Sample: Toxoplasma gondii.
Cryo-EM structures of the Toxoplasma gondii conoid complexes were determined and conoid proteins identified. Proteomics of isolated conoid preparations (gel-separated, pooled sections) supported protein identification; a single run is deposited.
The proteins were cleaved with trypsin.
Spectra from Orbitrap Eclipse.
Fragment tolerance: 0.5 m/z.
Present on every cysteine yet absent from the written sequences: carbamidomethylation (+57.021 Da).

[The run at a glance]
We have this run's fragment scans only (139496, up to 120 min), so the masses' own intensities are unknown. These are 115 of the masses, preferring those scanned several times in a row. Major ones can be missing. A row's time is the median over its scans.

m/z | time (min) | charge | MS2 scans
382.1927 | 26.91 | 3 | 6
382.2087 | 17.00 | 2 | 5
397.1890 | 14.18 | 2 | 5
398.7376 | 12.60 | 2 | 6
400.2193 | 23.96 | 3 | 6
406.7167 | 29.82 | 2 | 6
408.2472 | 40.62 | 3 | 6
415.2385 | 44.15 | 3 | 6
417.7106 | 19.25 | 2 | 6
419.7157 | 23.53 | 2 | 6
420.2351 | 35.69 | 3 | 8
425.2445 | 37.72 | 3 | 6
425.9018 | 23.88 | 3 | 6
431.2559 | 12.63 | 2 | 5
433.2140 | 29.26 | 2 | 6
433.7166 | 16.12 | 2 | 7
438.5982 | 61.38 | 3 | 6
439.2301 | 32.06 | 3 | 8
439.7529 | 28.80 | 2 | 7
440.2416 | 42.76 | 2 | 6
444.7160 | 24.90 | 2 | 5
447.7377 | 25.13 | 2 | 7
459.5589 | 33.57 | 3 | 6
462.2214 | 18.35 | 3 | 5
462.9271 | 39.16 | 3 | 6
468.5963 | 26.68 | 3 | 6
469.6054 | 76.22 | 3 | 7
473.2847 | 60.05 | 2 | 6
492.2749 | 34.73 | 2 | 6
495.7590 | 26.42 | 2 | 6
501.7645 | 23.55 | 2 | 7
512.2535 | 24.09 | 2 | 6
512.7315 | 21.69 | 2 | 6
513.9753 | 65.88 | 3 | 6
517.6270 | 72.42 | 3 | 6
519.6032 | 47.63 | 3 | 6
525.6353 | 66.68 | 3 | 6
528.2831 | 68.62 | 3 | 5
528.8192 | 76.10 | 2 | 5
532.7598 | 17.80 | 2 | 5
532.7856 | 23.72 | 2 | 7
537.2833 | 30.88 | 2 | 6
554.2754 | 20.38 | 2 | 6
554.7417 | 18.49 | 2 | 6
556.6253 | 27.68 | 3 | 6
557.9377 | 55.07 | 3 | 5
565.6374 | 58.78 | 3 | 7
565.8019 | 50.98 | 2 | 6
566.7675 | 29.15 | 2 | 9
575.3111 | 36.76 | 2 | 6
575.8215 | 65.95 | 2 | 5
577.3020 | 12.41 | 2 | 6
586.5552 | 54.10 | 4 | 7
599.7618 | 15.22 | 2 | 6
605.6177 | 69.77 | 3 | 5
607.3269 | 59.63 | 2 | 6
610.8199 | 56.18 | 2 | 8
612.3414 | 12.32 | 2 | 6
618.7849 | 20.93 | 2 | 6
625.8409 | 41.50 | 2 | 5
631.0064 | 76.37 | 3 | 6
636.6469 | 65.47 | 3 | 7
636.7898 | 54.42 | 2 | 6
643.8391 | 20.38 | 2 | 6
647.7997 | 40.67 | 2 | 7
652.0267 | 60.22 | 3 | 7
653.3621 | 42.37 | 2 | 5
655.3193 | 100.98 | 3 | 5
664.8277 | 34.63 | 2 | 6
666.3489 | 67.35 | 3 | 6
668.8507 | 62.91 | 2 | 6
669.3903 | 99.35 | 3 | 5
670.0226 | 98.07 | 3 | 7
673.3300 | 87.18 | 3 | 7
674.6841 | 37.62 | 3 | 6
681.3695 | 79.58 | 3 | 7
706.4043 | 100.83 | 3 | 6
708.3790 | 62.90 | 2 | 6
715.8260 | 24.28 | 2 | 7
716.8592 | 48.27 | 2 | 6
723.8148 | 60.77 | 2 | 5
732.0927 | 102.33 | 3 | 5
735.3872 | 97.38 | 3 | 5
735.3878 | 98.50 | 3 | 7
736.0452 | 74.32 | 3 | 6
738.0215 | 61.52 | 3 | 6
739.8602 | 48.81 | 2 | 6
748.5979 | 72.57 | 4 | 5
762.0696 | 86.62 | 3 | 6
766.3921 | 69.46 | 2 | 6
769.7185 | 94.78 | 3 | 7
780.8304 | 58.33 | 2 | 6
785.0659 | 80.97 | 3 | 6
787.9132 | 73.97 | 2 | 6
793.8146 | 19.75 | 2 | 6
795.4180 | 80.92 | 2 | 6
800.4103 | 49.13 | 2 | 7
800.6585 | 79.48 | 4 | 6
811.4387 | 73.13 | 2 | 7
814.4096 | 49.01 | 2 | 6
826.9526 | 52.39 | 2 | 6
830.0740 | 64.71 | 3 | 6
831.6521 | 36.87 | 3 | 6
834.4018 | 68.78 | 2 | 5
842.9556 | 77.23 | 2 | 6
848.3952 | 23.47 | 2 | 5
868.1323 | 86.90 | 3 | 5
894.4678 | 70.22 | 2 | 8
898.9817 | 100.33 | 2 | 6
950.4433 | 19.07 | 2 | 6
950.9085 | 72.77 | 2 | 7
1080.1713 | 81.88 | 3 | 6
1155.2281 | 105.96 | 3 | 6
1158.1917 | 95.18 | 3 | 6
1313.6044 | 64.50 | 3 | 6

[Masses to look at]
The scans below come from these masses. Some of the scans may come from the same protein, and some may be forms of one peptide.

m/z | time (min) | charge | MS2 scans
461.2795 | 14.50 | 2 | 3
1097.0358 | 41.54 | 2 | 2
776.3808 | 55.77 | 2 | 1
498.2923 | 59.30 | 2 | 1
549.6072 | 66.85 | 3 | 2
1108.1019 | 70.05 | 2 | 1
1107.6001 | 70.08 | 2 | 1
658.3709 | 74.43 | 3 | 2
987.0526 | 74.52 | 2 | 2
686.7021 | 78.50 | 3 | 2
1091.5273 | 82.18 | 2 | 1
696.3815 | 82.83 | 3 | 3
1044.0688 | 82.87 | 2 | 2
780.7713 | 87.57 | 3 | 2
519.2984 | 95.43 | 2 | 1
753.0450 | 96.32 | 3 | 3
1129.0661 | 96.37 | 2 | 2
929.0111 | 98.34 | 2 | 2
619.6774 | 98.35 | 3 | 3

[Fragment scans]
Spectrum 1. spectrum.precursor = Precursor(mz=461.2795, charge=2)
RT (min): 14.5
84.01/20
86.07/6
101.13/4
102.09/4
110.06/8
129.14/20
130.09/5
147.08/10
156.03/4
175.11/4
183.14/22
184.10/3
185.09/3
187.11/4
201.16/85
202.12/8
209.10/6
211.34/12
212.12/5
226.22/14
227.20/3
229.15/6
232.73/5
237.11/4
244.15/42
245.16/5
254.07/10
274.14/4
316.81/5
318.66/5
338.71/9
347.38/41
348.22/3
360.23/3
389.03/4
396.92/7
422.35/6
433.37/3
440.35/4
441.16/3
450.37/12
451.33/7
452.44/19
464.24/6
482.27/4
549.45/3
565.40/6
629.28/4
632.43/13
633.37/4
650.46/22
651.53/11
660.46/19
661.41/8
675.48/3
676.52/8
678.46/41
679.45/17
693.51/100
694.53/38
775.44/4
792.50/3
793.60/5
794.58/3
Putative IDs:
* EVPRPVPK 0.99
Protein: Alveolin domain containing intermediate filament IMC10 (ALV12, A0A125YHT9)
Assigned peaks: a1 (102.09) | y1-H2O (129.14) | y1 (147.08) | a2 (201.16) | y2-H2O (226.22) | b2 (229.15) | y2 (244.15) | y6++ (347.38) | y4 (440.35) | parent-H2O++ (452.44) | b4-H2O (464.24) | b4 (482.27) | a6 (650.46) | b6-H2O (660.46) | y6-NH3 (676.52) | b6 (678.46) | b6 M+1 (679.45) | y6 (693.51) | y6 M+1 (694.53) | y7 (792.50)

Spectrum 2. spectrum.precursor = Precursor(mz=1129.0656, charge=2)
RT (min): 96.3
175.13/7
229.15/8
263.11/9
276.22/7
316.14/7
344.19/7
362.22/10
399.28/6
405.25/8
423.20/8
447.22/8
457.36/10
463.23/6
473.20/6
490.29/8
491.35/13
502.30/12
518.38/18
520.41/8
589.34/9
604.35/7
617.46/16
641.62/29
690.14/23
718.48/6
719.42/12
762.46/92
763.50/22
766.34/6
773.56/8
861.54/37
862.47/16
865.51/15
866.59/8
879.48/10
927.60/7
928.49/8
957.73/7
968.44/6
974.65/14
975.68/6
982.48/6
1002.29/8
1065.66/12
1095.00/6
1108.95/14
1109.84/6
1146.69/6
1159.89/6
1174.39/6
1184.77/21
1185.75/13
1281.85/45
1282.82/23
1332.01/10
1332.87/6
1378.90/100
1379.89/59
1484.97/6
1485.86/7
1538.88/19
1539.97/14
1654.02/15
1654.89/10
Putative IDs:
* FDVELDCPPPIIVPYPETR 0.99
Protein: Alveolin domain containing intermediate filament IMC10 (ALV12, A0A125YHT9)
Assigned peaks: y1 (175.13) | b2 (263.11) | y2 (276.22) | b3-H2O (344.19) | b3 (362.22) | y3 (405.25) | a4 (463.23) | b4-H2O (473.20) | b4 (491.35) | y4 (502.30) | b5 (604.35) | y11++ (641.62) | y12++ (690.14) | b6 (719.42) | y6 (762.46) | y6 M+1 (763.50) | y7 (861.54) | y7 M+1 (862.47) | b7 (879.48) | y8-NH3 (957.73) | y8 (974.65) | y8 M+1 (975.68) | y10 (1184.77) | y10 M+1 (1185.75) | y11 (1281.85) | y11 M+1 (1282.82) | y12 (1378.90) | y12 M+1 (1379.89) | y13 (1538.88) | y13 M+1 (1539.97) | y14 (1654.02) | y14 M+1 (1654.89)

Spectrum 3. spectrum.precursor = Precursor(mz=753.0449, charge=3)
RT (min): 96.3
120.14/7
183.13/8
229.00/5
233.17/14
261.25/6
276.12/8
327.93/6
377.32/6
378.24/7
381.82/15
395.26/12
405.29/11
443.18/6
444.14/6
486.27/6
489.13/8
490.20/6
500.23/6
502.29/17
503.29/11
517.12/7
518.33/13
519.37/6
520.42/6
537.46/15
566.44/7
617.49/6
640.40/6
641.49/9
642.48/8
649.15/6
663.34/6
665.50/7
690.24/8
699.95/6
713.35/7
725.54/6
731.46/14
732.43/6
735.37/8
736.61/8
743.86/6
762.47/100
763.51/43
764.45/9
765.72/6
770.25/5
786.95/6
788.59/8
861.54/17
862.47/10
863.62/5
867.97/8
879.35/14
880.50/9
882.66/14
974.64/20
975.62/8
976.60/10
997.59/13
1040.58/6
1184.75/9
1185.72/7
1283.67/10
The same neutral mass as scan 2, at another charge and at about the same time. Shared peaks include scan 2's y2, y3, y4, y6, y7, y8, y10 and y11++.
Putative IDs:
* FDVELDCPPPIIVPYPETR 0.99
Protein: Alveolin domain containing intermediate filament IMC10 (ALV12, A0A125YHT9)
Assigned peaks: y2 (276.12) | y6++ (381.82) | y3 (405.29) | y4 (502.29) | b9++ (537.46) | y11++ (641.49) | y5 (665.50) | y6 (762.47) | y6 M+1 (763.51) | y13++ (770.25) | y7 (861.54) | y7 M+1 (862.47) | b7 (879.35) | b7 M+1 (880.50) | y8 (974.64) | y8 M+1 (975.62) | b8 (976.60) | y10 (1184.75) | y10 M+1 (1185.72) | b11 (1283.67)

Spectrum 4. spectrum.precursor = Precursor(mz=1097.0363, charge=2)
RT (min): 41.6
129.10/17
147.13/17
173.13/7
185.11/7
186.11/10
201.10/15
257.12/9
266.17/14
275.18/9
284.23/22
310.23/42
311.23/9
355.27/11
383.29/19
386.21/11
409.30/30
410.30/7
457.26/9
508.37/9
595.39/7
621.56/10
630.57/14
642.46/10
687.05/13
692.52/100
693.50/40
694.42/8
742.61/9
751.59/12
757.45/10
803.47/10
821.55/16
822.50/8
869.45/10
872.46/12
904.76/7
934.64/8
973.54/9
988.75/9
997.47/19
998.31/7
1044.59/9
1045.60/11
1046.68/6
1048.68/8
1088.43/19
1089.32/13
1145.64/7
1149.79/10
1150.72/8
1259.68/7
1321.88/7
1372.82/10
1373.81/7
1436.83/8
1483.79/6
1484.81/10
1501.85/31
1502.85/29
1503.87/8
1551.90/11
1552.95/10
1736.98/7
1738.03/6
Putative IDs:
* AEGQAGKDDTATNLEPSVVYK 0.99
Protein: Alveolin domain containing intermediate filament IMC10 (ALV12, A0A125YHT9)
Assigned peaks: y1-H2O (129.10) | y1 (147.13) | a2 (173.13) | b2 (201.10) | y2 (310.23) | b4 (386.21) | y3 (409.30) | y3 M+1 (410.30) | b5 (457.26) | y4 (508.37) | y5 (595.39) | b13++ (630.57) | b7 (642.46) | b14++ (687.05) | y6 (692.52) | y6 M+1 (693.50) | b15++ (751.59) | b8 (757.45) | y7-H2O (803.47) | y7 (821.55) | y7 M+1 (822.50) | b9 (872.46) | y17++ (904.76) | y8 (934.64) | b10 (973.54) | b11 (1044.59) | y9 (1048.68) | parent-H2O++ (1088.43) | b12 (1145.64) | y10 (1149.79) | y10 M+1 (1150.72) | b13 (1259.68) | y12 (1321.88) | b14 (1372.82) | b14 M+1 (1373.81) | y13 (1436.83) | b15-H2O (1483.79) | b15-NH3 (1484.81) | b15 (1501.85) | b15 M+1 (1502.85) | y14 (1551.90) | y14 M+1 (1552.95) | y16 (1736.98) | y16 M+1 (1738.03)

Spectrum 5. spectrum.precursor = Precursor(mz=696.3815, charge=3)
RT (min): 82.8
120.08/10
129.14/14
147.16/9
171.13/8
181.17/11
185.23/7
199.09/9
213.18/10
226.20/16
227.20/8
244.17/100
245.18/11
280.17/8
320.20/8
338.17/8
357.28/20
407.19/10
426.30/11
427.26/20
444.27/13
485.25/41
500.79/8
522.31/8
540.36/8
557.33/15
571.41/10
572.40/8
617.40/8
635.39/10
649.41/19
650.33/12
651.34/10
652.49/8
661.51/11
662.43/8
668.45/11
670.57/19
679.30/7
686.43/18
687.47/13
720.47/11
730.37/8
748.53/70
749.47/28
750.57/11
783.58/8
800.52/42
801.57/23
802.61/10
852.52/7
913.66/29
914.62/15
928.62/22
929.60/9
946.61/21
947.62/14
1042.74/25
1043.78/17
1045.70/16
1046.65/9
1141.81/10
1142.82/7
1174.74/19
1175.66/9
Putative IDs:
* DKYIEVPTVELNDTIIPK 0.99
Protein: Alveolin domain containing intermediate filament IMC10 (ALV12, A0A125YHT9)
Assigned peaks: y1 (147.16) | b2-H2O or y2-H2O (226.20) | y2 or b2 (244.17) | y3 (357.28) | b3 (407.19) | y5 or y10++ (571.41) | b11-H2O++ (635.39) | b5 (649.41) | y12-H2O++ (661.51) | y12++ (670.57) | y6 (686.43) | b6 (748.53) | b6 M+1 (749.47) | y7-NH3 (783.58) | y7 (800.52) | y7 M+1 (801.57) | y8 (913.66) | y8 M+1 (914.62) | b8-H2O (928.62) | b8 (946.61) | b8 M+1 (947.62) | y9 (1042.74) | y9 M+1 (1043.78) | b9 (1045.70) | b9 M+1 (1046.65) | y10 (1141.81) | y10 M+1 (1142.82) | b10 (1174.74) | b10 M+1 (1175.66)

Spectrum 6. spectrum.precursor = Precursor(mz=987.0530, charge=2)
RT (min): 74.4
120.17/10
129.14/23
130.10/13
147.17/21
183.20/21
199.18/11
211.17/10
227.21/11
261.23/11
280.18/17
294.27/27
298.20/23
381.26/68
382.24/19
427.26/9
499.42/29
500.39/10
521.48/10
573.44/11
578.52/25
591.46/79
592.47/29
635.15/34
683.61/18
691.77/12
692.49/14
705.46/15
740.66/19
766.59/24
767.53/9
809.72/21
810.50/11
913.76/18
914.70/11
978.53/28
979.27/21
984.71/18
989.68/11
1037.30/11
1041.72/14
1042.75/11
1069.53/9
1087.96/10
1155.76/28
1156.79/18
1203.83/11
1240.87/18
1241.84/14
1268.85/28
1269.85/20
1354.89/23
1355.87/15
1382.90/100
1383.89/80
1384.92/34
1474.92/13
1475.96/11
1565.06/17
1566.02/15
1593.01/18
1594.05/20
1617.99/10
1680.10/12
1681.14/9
Putative IDs:
* GVVSRPAVFAGNLNPISFK 0.99
Protein: Alveolin domain containing intermediate filament IMC10 (ALV12, A0A125YHT9)
Assigned peaks: F immonium (120.17) | a2 or y1-H2O (129.14) | y1 (147.17) | y2 (294.27) | y3 (381.26) | y3 M+1 (382.24) | b5 (499.42) | b5 M+1 (500.39) | b11++ (521.48) | y5-H2O (573.44) | b6-H2O or b12++ (578.52) | y5 (591.46) | y5 M+1 (592.47) | b13++ (635.15) | y6 (705.46) | b15++ (740.66) | b8 (766.59) | b8 M+1 (767.53) | b9 (913.76) | b9 M+1 (914.70) | b10 (984.71) | y9 (989.68) | b11 (1041.72) | b11 M+1 (1042.75) | b12 (1155.76) | b12 M+1 (1156.79) | a13 (1240.87) | b13 (1268.85) | b13 M+1 (1269.85) | a14 (1354.89) | b14 (1382.90) | b14 M+1 (1383.89) | y14 (1474.92) | y14 M+1 (1475.96) | b16 (1593.01) | b16 M+1 (1594.05) | b17 (1680.10) | b17 M+1 (1681.14)

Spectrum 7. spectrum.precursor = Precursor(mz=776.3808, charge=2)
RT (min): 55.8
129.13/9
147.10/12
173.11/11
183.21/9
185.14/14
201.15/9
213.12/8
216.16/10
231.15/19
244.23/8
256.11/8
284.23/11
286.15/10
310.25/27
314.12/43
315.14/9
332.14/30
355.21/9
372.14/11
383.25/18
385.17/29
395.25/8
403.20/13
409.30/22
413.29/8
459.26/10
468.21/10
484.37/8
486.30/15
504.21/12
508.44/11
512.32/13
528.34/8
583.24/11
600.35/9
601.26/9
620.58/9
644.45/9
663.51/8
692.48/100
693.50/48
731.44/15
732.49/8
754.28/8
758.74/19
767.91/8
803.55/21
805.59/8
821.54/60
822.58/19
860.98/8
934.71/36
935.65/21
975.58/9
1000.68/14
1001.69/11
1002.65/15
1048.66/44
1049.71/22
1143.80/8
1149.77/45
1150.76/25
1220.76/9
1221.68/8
Against scan 4, the neutral mass is about 641.31 Da lighter. Recurring here: that scan's y2, y3, y4, y6, y7, y8, y9 and y10. Moved by the same mass: scan 4's b9 to 231.15 (b2 here), b10 to 332.14 (b3 here), b11 to 403.20 (b4 here), b12 to 504.21 (b5 here), b14 to 731.44 (b7 here).
Putative IDs:
* DDTATNLEPSVVYK 0.99
Protein: Alveolin domain containing intermediate filament IMC10 (ALV12, A0A125YHT9)
Assigned peaks: y1-H2O (129.13) | y1 (147.10) | b2-H2O (213.12) | b2 (231.15) | y2 (310.25) | b3-H2O (314.12) | b3 (332.14) | b4-H2O (385.17) | b4 (403.20) | y3 (409.30) | b5-H2O (486.30) | b5 (504.21) | y4 (508.44) | b6-H2O (600.35) | y6 (692.48) | y6 M+1 (693.50) | b7 (731.44) | b7 M+1 (732.49) | y7-H2O (803.55) | y7 (821.54) | y7 M+1 (822.58) | y8 (934.71) | y8 M+1 (935.65) | y9 (1048.66) | y9 M+1 (1049.71) | b11 (1143.80) | y10 (1149.77) | y10 M+1 (1150.76) | y11 (1220.76) | y11 M+1 (1221.68)

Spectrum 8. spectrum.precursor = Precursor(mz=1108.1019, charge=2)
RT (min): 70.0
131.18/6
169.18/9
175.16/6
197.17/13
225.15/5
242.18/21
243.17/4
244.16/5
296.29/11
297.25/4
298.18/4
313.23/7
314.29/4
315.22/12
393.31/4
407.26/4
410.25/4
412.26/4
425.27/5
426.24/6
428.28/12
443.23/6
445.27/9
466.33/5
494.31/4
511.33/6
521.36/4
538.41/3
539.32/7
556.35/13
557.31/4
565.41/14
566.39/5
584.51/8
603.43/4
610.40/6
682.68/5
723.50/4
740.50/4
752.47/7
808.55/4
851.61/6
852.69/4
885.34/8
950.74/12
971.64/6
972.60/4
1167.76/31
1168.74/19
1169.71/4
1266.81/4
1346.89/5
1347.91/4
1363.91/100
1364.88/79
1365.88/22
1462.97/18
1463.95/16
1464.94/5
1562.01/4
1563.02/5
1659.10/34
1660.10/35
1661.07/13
Putative IDs:
* LQADQPVVPVPVYQDVYKR picked at isotope +1 0.99
Protein: Alveolin domain containing intermediate filament IMC10 (ALV12, A0A125YHT9)
Assigned peaks: y1 (175.16) | b2-NH3 (225.15) | b2 (242.18) | b3-NH3 (296.29) | b3 (313.23) | b4-H2O (410.25) | b4 (428.28) | y3 (466.33) | b5-H2O (538.41) | b5-NH3 (539.32) | b5 (556.35) | b5 M+1 (557.31) | y4 (565.41) | y4 M+1 (566.39) | y9++ (584.51) | y11++ (682.68) | b7 (752.47) | y6 (808.55) | b8 (851.61) | b8 M+1 (852.69) | y7 (971.64) | y7 M+1 (972.60) | y9 (1167.76) | y9 M+1 (1168.74) | y10 (1266.81) | y11 (1363.91) | y11 M+1 (1364.88) | y12 (1462.97) | y12 M+1 (1463.95) | y13 (1562.01) | y14 (1659.10) | y14 M+1 (1660.10)

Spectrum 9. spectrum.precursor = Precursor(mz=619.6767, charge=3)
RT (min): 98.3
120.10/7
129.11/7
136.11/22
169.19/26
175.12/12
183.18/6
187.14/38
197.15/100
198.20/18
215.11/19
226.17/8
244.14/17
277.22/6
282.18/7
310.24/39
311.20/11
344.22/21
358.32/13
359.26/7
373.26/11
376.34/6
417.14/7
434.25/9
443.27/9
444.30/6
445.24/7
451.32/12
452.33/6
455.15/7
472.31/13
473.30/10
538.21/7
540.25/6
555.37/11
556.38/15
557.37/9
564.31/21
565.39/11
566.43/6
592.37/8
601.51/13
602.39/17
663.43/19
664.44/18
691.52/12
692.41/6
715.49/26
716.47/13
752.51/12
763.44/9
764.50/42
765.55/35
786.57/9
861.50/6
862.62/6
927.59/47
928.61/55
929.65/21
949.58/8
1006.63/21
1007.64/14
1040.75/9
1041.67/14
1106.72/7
Putative IDs:
* DVEVPVLVGYAPQFVPK 0.99
Protein: Alveolin domain containing intermediate filament IMC10 (ALV12, A0A125YHT9)
Assigned peaks: F immonium (120.10) | y1-H2O (129.11) | Y immonium (136.11) | a2 (187.14) | b2-H2O (197.15) | b2 (215.11) | y2-H2O (226.17) | y2 (244.14) | b3 (344.22) | y6++ (358.32) | b4 (443.27) | y4-H2O (472.31) | b5 (540.25) | y6 (715.49) | y6 M+1 (716.47) | b7 (752.51) | y7 (786.57) | y16-H2O++ (862.62) | y8 (949.58) | y9 (1006.63) | y9 M+1 (1007.64)

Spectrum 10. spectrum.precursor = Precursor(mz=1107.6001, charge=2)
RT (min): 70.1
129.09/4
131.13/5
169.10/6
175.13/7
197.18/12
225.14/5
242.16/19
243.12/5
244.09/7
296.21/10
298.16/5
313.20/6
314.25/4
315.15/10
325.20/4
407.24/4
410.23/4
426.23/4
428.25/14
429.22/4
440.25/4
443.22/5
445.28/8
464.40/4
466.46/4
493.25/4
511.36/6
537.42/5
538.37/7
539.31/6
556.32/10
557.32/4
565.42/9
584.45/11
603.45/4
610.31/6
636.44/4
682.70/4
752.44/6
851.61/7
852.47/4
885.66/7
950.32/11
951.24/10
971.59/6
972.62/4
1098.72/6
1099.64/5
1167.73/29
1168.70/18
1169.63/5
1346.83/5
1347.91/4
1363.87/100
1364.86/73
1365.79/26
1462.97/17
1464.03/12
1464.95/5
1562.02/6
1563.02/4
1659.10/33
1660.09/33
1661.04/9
Putative IDs:
* LQADQPVVPVPVYQDVYKR 0.99
Protein: Alveolin domain containing intermediate filament IMC10 (ALV12, A0A125YHT9)
Assigned peaks: y1 (175.13) | b2-NH3 (225.14) | b2 (242.16) | b3-NH3 (296.21) | b3 (313.20) | b4-H2O (410.23) | b4 (428.25) | b4 M+1 (429.22) | y3 (466.46) | b5-H2O (538.37) | b5 (556.32) | b5 M+1 (557.32) | y4 (565.42) | y9++ (584.45) | b6-NH3 (636.44) | y11++ (682.70) | b7 (752.44) | b8 (851.61) | b8 M+1 (852.47) | y7 (971.59) | y7 M+1 (972.62) | parent-H2O++ (1098.72) | y9 (1167.73) | y9 M+1 (1168.70) | y11-NH3 (1346.83) | y11-NH3 M+1 (1347.91) | y11 (1363.87) | y11 M+1 (1364.86) | y12 (1462.97) | y12 M+1 (1464.03) | y13 (1562.02) | y13 M+1 (1563.02) | y14 (1659.10) | y14 M+1 (1660.09)

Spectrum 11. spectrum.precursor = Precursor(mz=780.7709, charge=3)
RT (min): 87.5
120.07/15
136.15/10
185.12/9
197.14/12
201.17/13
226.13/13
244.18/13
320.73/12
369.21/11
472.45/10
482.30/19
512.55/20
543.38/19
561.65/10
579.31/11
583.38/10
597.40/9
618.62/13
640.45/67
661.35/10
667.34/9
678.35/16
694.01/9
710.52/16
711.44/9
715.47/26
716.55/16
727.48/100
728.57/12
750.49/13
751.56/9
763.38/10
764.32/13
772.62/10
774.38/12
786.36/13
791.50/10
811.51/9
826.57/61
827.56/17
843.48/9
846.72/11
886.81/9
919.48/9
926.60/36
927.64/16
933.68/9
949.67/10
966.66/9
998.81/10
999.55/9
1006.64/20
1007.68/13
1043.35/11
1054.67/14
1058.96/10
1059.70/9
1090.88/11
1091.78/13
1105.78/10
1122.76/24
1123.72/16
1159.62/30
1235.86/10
Relative to scan 9, this peptide measures about 483.28 Da heavier. Shared peaks include that scan's y2, y6, y8 and y9. Shifted by that mass: that scan's b4 to 926.60 (b8 here), b7 to 1235.86 (b11 here).
Putative IDs:
* LVDRDVEVPVLVGYAPQFVPK 0.98
Protein: Alveolin domain containing intermediate filament IMC10 (ALV12, A0A125YHT9)
Assigned peaks: F immonium (120.07) | Y immonium (136.15) | y2 (244.18) | b9++ (512.55) | b11++ (618.62) | y6 (715.47) | y6 M+1 (716.55) | b8 (926.60) | b8 M+1 (927.64) | y8 (949.67) | b18++ (999.55) | y9 (1006.64) | y9 M+1 (1007.68) | y10 (1105.78) | b10 (1122.76) | b10 M+1 (1123.72) | b11 (1235.86)

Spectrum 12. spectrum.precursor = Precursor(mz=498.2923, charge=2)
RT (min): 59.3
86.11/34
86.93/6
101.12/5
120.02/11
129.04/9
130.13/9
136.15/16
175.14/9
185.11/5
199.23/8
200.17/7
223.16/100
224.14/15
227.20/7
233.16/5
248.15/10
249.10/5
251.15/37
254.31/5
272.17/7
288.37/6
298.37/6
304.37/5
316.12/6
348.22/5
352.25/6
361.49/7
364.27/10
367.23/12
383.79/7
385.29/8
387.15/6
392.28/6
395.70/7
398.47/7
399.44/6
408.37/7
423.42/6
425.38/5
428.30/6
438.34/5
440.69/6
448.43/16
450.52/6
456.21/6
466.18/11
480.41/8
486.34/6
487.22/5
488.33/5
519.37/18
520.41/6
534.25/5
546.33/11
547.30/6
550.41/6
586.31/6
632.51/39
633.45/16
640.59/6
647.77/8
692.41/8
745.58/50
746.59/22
Putative IDs:
* SYLLASLTK 0.99
Protein: Uncharacterized protein (TGRH88_040120, A0A7J6JZ24)
Assigned peaks: L/I immonium (86.11) | Y immonium (136.15) | a2 (223.16) | b2-H2O (233.16) | y2 (248.15) | b2 (251.15) | b3 (364.27) | y4 (448.43) | y5 (519.37) | y6 (632.51) | y6 M+1 (633.45) | y7 (745.58) | y7 M+1 (746.59)

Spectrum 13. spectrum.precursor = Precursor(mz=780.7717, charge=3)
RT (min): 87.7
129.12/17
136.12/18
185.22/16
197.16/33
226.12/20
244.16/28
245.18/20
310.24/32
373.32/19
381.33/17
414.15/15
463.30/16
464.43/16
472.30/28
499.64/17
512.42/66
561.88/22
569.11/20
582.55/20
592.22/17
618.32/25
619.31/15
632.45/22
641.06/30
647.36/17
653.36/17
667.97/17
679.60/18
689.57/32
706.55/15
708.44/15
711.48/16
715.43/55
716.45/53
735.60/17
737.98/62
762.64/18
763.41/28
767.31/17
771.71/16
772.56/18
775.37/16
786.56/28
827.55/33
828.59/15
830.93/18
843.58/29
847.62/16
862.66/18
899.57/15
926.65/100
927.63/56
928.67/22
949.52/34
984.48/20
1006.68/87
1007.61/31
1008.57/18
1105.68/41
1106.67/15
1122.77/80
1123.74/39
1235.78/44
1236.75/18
The same precursor as scan 11 and at about the same time. Shared peaks include that scan's b9++, b10, b11, y2, y6, y8, y9 and y10.
Putative IDs:
* LVDRDVEVPVLVGYAPQFVPK 0.99
Protein: Alveolin domain containing intermediate filament IMC10 (ALV12, A0A125YHT9)
Assigned peaks: y1-H2O (129.12) | Y immonium (136.12) | a2 (185.22) | y2 (244.16) | y4-H2O (472.30) | b9++ (512.42) | b10++ (561.88) | y5 or b11++ (618.32) | b12++ (667.97) | y6 (715.43) | y7 (786.56) | b7 (827.55) | b7 M+1 (828.59) | b8 (926.65) | b8 M+1 (927.63) | y8 (949.52) | y9 (1006.68) | y9 M+1 (1007.61) | y10 (1105.68) | y10 M+1 (1106.67) | b10 (1122.77) | b10 M+1 (1123.74) | b11 (1235.78) | b11 M+1 (1236.75)

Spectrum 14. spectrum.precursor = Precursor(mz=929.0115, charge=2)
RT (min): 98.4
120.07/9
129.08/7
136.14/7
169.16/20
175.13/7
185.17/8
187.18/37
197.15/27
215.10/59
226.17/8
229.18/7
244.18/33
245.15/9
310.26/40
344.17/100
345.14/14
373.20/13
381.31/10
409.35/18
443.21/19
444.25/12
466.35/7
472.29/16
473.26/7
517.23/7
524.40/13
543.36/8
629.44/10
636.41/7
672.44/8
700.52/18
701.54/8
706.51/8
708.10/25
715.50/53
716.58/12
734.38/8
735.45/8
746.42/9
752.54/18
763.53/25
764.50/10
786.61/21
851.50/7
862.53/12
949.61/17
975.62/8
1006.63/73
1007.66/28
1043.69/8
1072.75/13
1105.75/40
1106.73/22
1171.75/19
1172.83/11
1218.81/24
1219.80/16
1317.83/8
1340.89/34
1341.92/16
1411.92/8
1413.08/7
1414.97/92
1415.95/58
Same neutral mass as scan 9, in a different charge state and at about the same time. The peaks in common include scan 9's b3, b4, b7, y2, y6, y7, y8 and y9.
Putative IDs:
* DVEVPVLVGYAPQFVPK 0.99
Protein: Alveolin domain containing intermediate filament IMC10 (ALV12, A0A125YHT9)
Assigned peaks: F immonium (120.07) | y1-H2O (129.08) | Y immonium (136.14) | a2 (187.18) | b2-H2O (197.15) | b2 (215.10) | y2-H2O (226.17) | y2 (244.18) | b3 (344.17) | b4 (443.21) | y4-H2O (472.29) | y13++ (708.10) | y6 (715.50) | y6 M+1 (716.58) | b7-H2O (734.38) | b7 (752.54) | y7 (786.61) | b8 (851.50) | y8 (949.61) | y9 (1006.63) | y9 M+1 (1007.66) | a10 (1043.69) | y10 (1105.75) | y10 M+1 (1106.73) | y11 (1218.81) | y11 M+1 (1219.80) | y12 (1317.83) | y13 (1414.97) | y13 M+1 (1415.95)

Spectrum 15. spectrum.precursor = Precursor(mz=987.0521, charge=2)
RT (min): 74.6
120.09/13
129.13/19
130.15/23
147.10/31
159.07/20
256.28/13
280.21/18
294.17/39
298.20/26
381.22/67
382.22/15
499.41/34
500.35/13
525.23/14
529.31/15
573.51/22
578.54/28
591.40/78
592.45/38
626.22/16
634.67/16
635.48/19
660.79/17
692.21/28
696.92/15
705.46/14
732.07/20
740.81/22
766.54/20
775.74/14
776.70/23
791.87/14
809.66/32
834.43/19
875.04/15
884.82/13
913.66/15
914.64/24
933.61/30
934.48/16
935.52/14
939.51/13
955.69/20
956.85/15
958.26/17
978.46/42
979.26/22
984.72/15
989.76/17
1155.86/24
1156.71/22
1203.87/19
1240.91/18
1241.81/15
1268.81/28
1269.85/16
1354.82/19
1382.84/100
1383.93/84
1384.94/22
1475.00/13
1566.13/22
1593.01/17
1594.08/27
The same precursor as scan 6 and at about the same time. The peaks in common include that scan's b14, b16, y1, y2, y3, y5, y6 and y14.
Putative IDs:
* GVVSRPAVFAGNLNPISFK 0.99
Protein: Alveolin domain containing intermediate filament IMC10 (ALV12, A0A125YHT9)
Assigned peaks: F immonium (120.09) | a2 or y1-H2O (129.13) | y1-NH3 (130.15) | y1 (147.10) | b3 (256.28) | y2 (294.17) | y3 (381.22) | y3 M+1 (382.22) | b5 (499.41) | b5 M+1 (500.35) | b12++ or b6-H2O (578.54) | y5 (591.40) | y5 M+1 (592.45) | y6 (705.46) | b8 (766.54) | b9 (913.66) | parent-H2O++ (978.46) | b10 (984.72) | b13 (1268.81) | b13 M+1 (1269.85) | a14 (1354.82) | b14 (1382.84) | b14 M+1 (1383.93) | y14 (1475.00) | b16 (1593.01)

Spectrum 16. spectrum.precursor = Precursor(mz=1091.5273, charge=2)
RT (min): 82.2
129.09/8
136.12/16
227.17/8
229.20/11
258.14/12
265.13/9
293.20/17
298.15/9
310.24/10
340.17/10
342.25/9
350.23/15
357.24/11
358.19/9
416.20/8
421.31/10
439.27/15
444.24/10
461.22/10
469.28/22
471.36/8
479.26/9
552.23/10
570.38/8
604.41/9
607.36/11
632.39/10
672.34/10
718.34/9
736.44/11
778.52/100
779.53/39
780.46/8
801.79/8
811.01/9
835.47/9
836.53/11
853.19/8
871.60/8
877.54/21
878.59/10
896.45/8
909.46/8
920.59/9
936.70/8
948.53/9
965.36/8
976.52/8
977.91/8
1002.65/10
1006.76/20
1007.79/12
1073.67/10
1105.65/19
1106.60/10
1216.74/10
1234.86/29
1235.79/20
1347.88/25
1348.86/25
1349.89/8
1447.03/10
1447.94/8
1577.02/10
Putative IDs:
* YEGEQEVIEVEVPEIEYK 0.99
Protein: Alveolin domain containing intermediate filament IMC10 (ALV12, A0A125YHT9)
Assigned peaks: a2 (265.13) | b2 (293.20) | y2 (310.24) | b3 (350.23) | y3-H2O (421.31) | y3 (439.27) | b4-H2O (461.22) | b4 (479.26) | b5 (607.36) | b6-H2O (718.34) | b6 (736.44) | y6 (778.52) | y6 M+1 (779.53) | b7 (835.47) | y7 (877.54) | y7 M+1 (878.59) | a8 (920.59) | y16-H2O++ (936.70) | b8 (948.53) | y9 (1105.65) | y9 M+1 (1106.60) | y10-H2O (1216.74) | y10 (1234.86) | y10 M+1 (1235.79) | y11 (1347.88) | y11 M+1 (1348.86)

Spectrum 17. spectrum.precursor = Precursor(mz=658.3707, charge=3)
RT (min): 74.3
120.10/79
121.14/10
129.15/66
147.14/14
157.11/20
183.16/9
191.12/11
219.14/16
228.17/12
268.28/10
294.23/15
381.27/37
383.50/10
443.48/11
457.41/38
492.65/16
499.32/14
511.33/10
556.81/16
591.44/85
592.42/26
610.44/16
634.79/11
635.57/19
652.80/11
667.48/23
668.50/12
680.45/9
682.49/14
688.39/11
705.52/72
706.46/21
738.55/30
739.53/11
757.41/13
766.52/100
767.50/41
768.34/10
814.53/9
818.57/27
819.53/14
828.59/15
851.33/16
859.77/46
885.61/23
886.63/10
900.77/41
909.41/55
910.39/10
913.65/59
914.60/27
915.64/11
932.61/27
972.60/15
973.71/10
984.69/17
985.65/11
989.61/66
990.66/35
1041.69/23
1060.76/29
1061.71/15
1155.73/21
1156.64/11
The same neutral mass as scan 15, in a different charge state and at about the same time. Shared peaks include that scan's b8, b9, b10, y1, y2, y3, y5 and y6.
Putative IDs:
* GVVSRPAVFAGNLNPISFK 0.99
Protein: Alveolin domain containing intermediate filament IMC10 (ALV12, A0A125YHT9)
Assigned peaks: F immonium (120.10) | a2 or y1-H2O (129.15) | y1 (147.14) | b2 (157.11) | a3 (228.17) | y2 (294.23) | y3 (381.27) | b9++ (457.41) | b5 (499.32) | y5 (591.44) | y5 M+1 (592.42) | b7 (667.48) | b7 M+1 (668.50) | y6 (705.52) | y6 M+1 (706.46) | b8 (766.52) | b8 M+1 (767.50) | y7 (818.57) | y7 M+1 (819.53) | y16++ (859.77) | y17++ (909.41) | b9 (913.65) | y8 (932.61) | y9-NH3 (972.60) | y9-NH3 M+1 (973.71) | b10 (984.69) | b10 M+1 (985.65) | y9 (989.61) | y9 M+1 (990.66) | b11 (1041.69) | y10 (1060.76) | y10 M+1 (1061.71) | b12 (1155.73) | b12 M+1 (1156.64)

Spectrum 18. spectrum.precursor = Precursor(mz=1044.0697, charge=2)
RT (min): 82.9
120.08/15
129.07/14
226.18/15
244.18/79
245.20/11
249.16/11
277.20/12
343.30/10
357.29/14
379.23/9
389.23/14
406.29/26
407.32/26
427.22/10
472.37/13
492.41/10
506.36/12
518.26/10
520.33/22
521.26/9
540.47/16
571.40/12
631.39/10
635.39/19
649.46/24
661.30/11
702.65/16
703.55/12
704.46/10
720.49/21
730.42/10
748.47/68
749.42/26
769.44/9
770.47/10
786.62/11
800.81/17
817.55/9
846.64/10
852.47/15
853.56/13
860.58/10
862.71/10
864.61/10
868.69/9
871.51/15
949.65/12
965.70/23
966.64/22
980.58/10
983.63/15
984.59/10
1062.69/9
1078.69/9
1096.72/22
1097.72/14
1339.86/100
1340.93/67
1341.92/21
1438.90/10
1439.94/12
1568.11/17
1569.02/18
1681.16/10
The same neutral mass as scan 5, in a different charge state and at about the same time. The peaks in common include that scan's b3, b5, b6 and y3.
Putative IDs:
* DKYIEVPTVELNDTIIPK 0.90
Protein: Alveolin domain containing intermediate filament IMC10 (ALV12, A0A125YHT9)
Assigned peaks: b2-H2O (226.18) | y2 or b2 (244.18) | y3 (357.29) | a3 (379.23) | b3-H2O (389.23) | b3 (407.32) | a4 (492.41) | b4 (520.33) | b4 M+1 (521.26) | y5 or y10++ (571.40) | b5-H2O (631.39) | b5 (649.46) | a6 (720.49) | b6-H2O (730.42) | b6 (748.47) | b6 M+1 (749.42) | a7 (817.55) | y12 (1339.86) | y12 M+1 (1340.93) | y13 (1438.90) | y15 (1681.16)

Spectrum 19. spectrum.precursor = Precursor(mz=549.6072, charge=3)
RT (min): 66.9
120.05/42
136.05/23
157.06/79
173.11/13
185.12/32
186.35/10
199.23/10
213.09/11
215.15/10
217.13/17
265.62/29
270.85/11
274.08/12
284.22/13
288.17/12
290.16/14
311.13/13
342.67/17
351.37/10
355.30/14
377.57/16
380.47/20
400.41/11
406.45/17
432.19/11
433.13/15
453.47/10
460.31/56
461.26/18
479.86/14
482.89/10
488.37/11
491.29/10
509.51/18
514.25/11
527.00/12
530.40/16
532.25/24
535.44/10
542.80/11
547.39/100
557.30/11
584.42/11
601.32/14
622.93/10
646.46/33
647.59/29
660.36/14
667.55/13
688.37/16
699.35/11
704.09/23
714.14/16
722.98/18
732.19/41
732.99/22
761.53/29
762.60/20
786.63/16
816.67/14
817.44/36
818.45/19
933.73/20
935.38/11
Putative IDs:
* ALPDGLM(ox)ATDVSGLDR 0.99
Protein: Alveolin domain containing intermediate filament IMC10 (ALV12, A0A125YHT9)
Assigned peaks: b2 (185.12) | y2 (290.16) | y4 (460.31) | y4 M+1 (461.26) | y5 (547.39) | b13++ (622.93) | y6 (646.46) | y14++ (732.19) | y7 (761.53)

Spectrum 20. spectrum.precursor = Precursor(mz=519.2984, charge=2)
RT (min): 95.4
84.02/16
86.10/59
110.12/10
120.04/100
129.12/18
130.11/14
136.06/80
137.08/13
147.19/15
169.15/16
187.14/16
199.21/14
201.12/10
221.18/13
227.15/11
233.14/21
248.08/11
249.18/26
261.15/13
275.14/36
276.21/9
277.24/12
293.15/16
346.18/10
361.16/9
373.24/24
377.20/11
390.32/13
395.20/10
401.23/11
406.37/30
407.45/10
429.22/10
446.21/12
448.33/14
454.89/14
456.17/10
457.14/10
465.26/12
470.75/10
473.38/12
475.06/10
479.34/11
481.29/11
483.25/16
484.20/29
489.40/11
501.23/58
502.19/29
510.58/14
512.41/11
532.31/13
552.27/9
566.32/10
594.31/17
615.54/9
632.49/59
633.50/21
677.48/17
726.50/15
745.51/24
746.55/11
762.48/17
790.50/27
Against scan 12, this peptide measures about 42.01 Da heavier. Recurring here: scan 12's y2, y4, y6 and y7. Moved by the same mass: scan 12's b2 to 293.15, b3 to 406.37.
Putative IDs:
* (ac)-SYLLASLTK 0.99
Protein: Uncharacterized protein (TGRH88_040120, A0A7J6JZ24)
Assigned peaks: L/I immonium (86.10) | y1-H2O (129.12) | Y immonium (136.06) | y1 (147.19) | y2 (248.08) | b2-H2O (275.14) | b2 (293.15) | b3 (406.37) | b3 M+1 (407.45) | y4 (448.33) | y8++ (454.89) | parent-H2O++ (510.58) | y6 (632.49) | y6 M+1 (633.50) | b6 (677.48) | y7 (745.51) | y7 M+1 (746.55) | b7 (790.50)

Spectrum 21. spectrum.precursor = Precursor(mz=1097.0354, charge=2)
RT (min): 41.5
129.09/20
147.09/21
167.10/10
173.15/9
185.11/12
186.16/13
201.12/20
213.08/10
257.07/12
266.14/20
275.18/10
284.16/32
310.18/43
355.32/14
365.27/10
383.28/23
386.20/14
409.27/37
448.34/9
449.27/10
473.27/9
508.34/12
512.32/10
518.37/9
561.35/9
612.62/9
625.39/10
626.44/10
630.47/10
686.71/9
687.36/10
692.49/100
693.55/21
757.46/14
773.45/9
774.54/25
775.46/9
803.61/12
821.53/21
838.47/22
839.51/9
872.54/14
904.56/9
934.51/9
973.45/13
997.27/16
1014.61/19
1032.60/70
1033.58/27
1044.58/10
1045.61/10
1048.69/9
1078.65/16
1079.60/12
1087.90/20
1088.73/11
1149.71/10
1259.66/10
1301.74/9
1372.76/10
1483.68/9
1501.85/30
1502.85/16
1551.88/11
The same precursor as scan 4 and at about the same time. The peaks in common include that scan's y4, y6, y7, y8, y9, y10, y14 and y17++.
Putative IDs:
* AEGQAGKDDTATNLEPSVVYK 0.99
Protein: Alveolin domain containing intermediate filament IMC10 (ALV12, A0A125YHT9)
Assigned peaks: y1-H2O (129.09) | y1 (147.09) | a2 (173.15) | b2 (201.12) | y2 (310.18) | b4 (386.20) | y3 (409.27) | y4 (508.34) | b7-NH3 (625.39) | b13++ (630.47) | y6 (692.49) | y6 M+1 (693.55) | b8 (757.46) | y7 (821.53) | b9 (872.54) | y17++ (904.56) | y8 (934.51) | b10 (973.45) | y19++ (997.27) | b11 (1044.58) | y9 (1048.69) | y10 (1149.71) | b13 (1259.66) | b14 (1372.76) | b15-H2O (1483.68) | b15 (1501.85) | b15 M+1 (1502.85) | y14 (1551.88)

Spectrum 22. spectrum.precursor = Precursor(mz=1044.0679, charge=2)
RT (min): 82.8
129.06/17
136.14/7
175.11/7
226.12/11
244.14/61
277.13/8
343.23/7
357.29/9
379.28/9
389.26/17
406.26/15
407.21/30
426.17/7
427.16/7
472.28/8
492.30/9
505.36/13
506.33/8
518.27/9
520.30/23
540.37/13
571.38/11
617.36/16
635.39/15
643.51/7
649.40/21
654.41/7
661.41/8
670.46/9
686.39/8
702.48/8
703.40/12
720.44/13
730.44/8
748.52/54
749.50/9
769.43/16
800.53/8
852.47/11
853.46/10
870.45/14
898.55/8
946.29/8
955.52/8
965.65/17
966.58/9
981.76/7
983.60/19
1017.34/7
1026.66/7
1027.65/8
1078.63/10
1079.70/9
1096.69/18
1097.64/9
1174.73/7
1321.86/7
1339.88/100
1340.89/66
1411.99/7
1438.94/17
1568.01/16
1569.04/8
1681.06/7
Same neutral mass as scan 5, at another charge and at about the same time. Recurring here: scan 5's b3, b5, b6, b10, y3, y6, y7 and y12++.
Putative IDs:
* DKYIEVPTVELNDTIIPK 0.99
Protein: Alveolin domain containing intermediate filament IMC10 (ALV12, A0A125YHT9)
Assigned peaks: y1-H2O (129.06) | Y immonium (136.14) | b2-H2O or y2-H2O (226.12) | b2 or y2 (244.14) | y3 (357.29) | a3 (379.28) | b3-H2O (389.26) | b3 (407.21) | a4 (492.30) | b4 (520.30) | y5 (571.38) | b5 (649.40) | y12-H2O++ (661.41) | y12++ (670.46) | y6 (686.39) | a6 (720.44) | b6-H2O (730.44) | b6 (748.52) | b6 M+1 (749.50) | y7 (800.53) | b9-H2O (1027.65) | b10 (1174.73) | y12-H2O (1321.86) | y12 (1339.88) | y12 M+1 (1340.89) | y13 (1438.94) | y14 (1568.01) | y14 M+1 (1569.04) | y15 (1681.06)

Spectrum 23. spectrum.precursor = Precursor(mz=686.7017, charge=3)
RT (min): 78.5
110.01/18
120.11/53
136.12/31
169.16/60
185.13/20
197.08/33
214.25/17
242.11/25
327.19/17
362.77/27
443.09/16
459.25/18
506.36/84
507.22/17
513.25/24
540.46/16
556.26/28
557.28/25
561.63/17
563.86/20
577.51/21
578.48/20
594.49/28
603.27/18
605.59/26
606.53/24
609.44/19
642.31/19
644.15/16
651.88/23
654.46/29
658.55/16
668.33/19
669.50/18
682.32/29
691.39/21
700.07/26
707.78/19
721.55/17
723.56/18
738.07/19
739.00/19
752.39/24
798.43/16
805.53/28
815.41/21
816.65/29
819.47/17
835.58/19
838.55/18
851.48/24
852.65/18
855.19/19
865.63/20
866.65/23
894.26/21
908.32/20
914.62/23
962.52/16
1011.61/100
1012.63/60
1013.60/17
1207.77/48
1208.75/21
Compared with scan 10, this peptide measures about 156.10 Da lighter. Shared peaks include that scan's b2, b5, b7 and b8. Moved by the same mass: that scan's y7 to 815.41 (y6 here), y9 to 1011.61 (y8 here), y11 to 1207.77 (y10 here).
Putative IDs:
* LQADQPVVPVPVYQDVYK 0.90
Protein: Alveolin domain containing intermediate filament IMC10 (ALV12, A0A125YHT9)
Assigned peaks: Y immonium (136.12) | a2 (214.25) | b2 (242.11) | y8++ or y4-H2O (506.36) | b5 (556.26) | b11-H2O++ (563.86) | b7 (752.39) | y6-NH3 (798.43) | y6 (815.41) | b8 (851.48) | y7 (914.62) | y8 (1011.61) | y8 M+1 (1012.63) | y10 (1207.77) | y10 M+1 (1208.75)

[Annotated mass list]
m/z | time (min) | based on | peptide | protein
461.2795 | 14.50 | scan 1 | EVPRPVPK | ALV12
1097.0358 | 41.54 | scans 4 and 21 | AEGQAGKDDTATNLEPSVVYK | ALV12
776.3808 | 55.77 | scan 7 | DDTATNLEPSVVYK | ALV12
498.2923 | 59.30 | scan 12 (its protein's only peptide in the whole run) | SYLLASLTK | Uncharacterized protein (A0A7J6JZ24) (rests on one peptide)
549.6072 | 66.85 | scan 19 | ALPDGLM(ox)ATDVSGLDR | ALV12
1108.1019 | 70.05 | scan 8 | LQADQPVVPVPVYQDVYKR picked at isotope +1 | ALV12
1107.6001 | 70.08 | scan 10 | LQADQPVVPVPVYQDVYKR | ALV12
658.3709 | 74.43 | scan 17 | GVVSRPAVFAGNLNPISFK | ALV12
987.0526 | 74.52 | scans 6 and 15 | GVVSRPAVFAGNLNPISFK | ALV12
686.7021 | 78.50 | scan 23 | LQADQPVVPVPVYQDVYK | ALV12
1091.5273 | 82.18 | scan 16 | YEGEQEVIEVEVPEIEYK | ALV12
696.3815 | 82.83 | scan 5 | DKYIEVPTVELNDTIIPK | ALV12
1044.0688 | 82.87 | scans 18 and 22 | DKYIEVPTVELNDTIIPK | ALV12
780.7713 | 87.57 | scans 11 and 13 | LVDRDVEVPVLVGYAPQFVPK | ALV12
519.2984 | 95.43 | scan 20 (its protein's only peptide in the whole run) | (ac)-SYLLASLTK | Uncharacterized protein (A0A7J6JZ24) (rests on one peptide)
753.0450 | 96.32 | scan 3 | FDVELDCPPPIIVPYPETR | ALV12
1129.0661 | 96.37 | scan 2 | FDVELDCPPPIIVPYPETR | ALV12
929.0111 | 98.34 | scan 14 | DVEVPVLVGYAPQFVPK | ALV12
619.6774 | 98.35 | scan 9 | DVEVPVLVGYAPQFVPK | ALV12

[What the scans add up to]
- Scans 1, 2, 3, 4, 5, 6, 7, 8, 9, 10, 11, 13, 14, 15, 16, 17, 18, 19, 21, 22 and 23: 12 peptides of Alveolin domain containing intermediate filament IMC10 (ALV12, A0A125YHT9). These scans cover residues 33-69, 98-118, 123-148, 198-216, 407-446 and 469-484 of its 560 residues.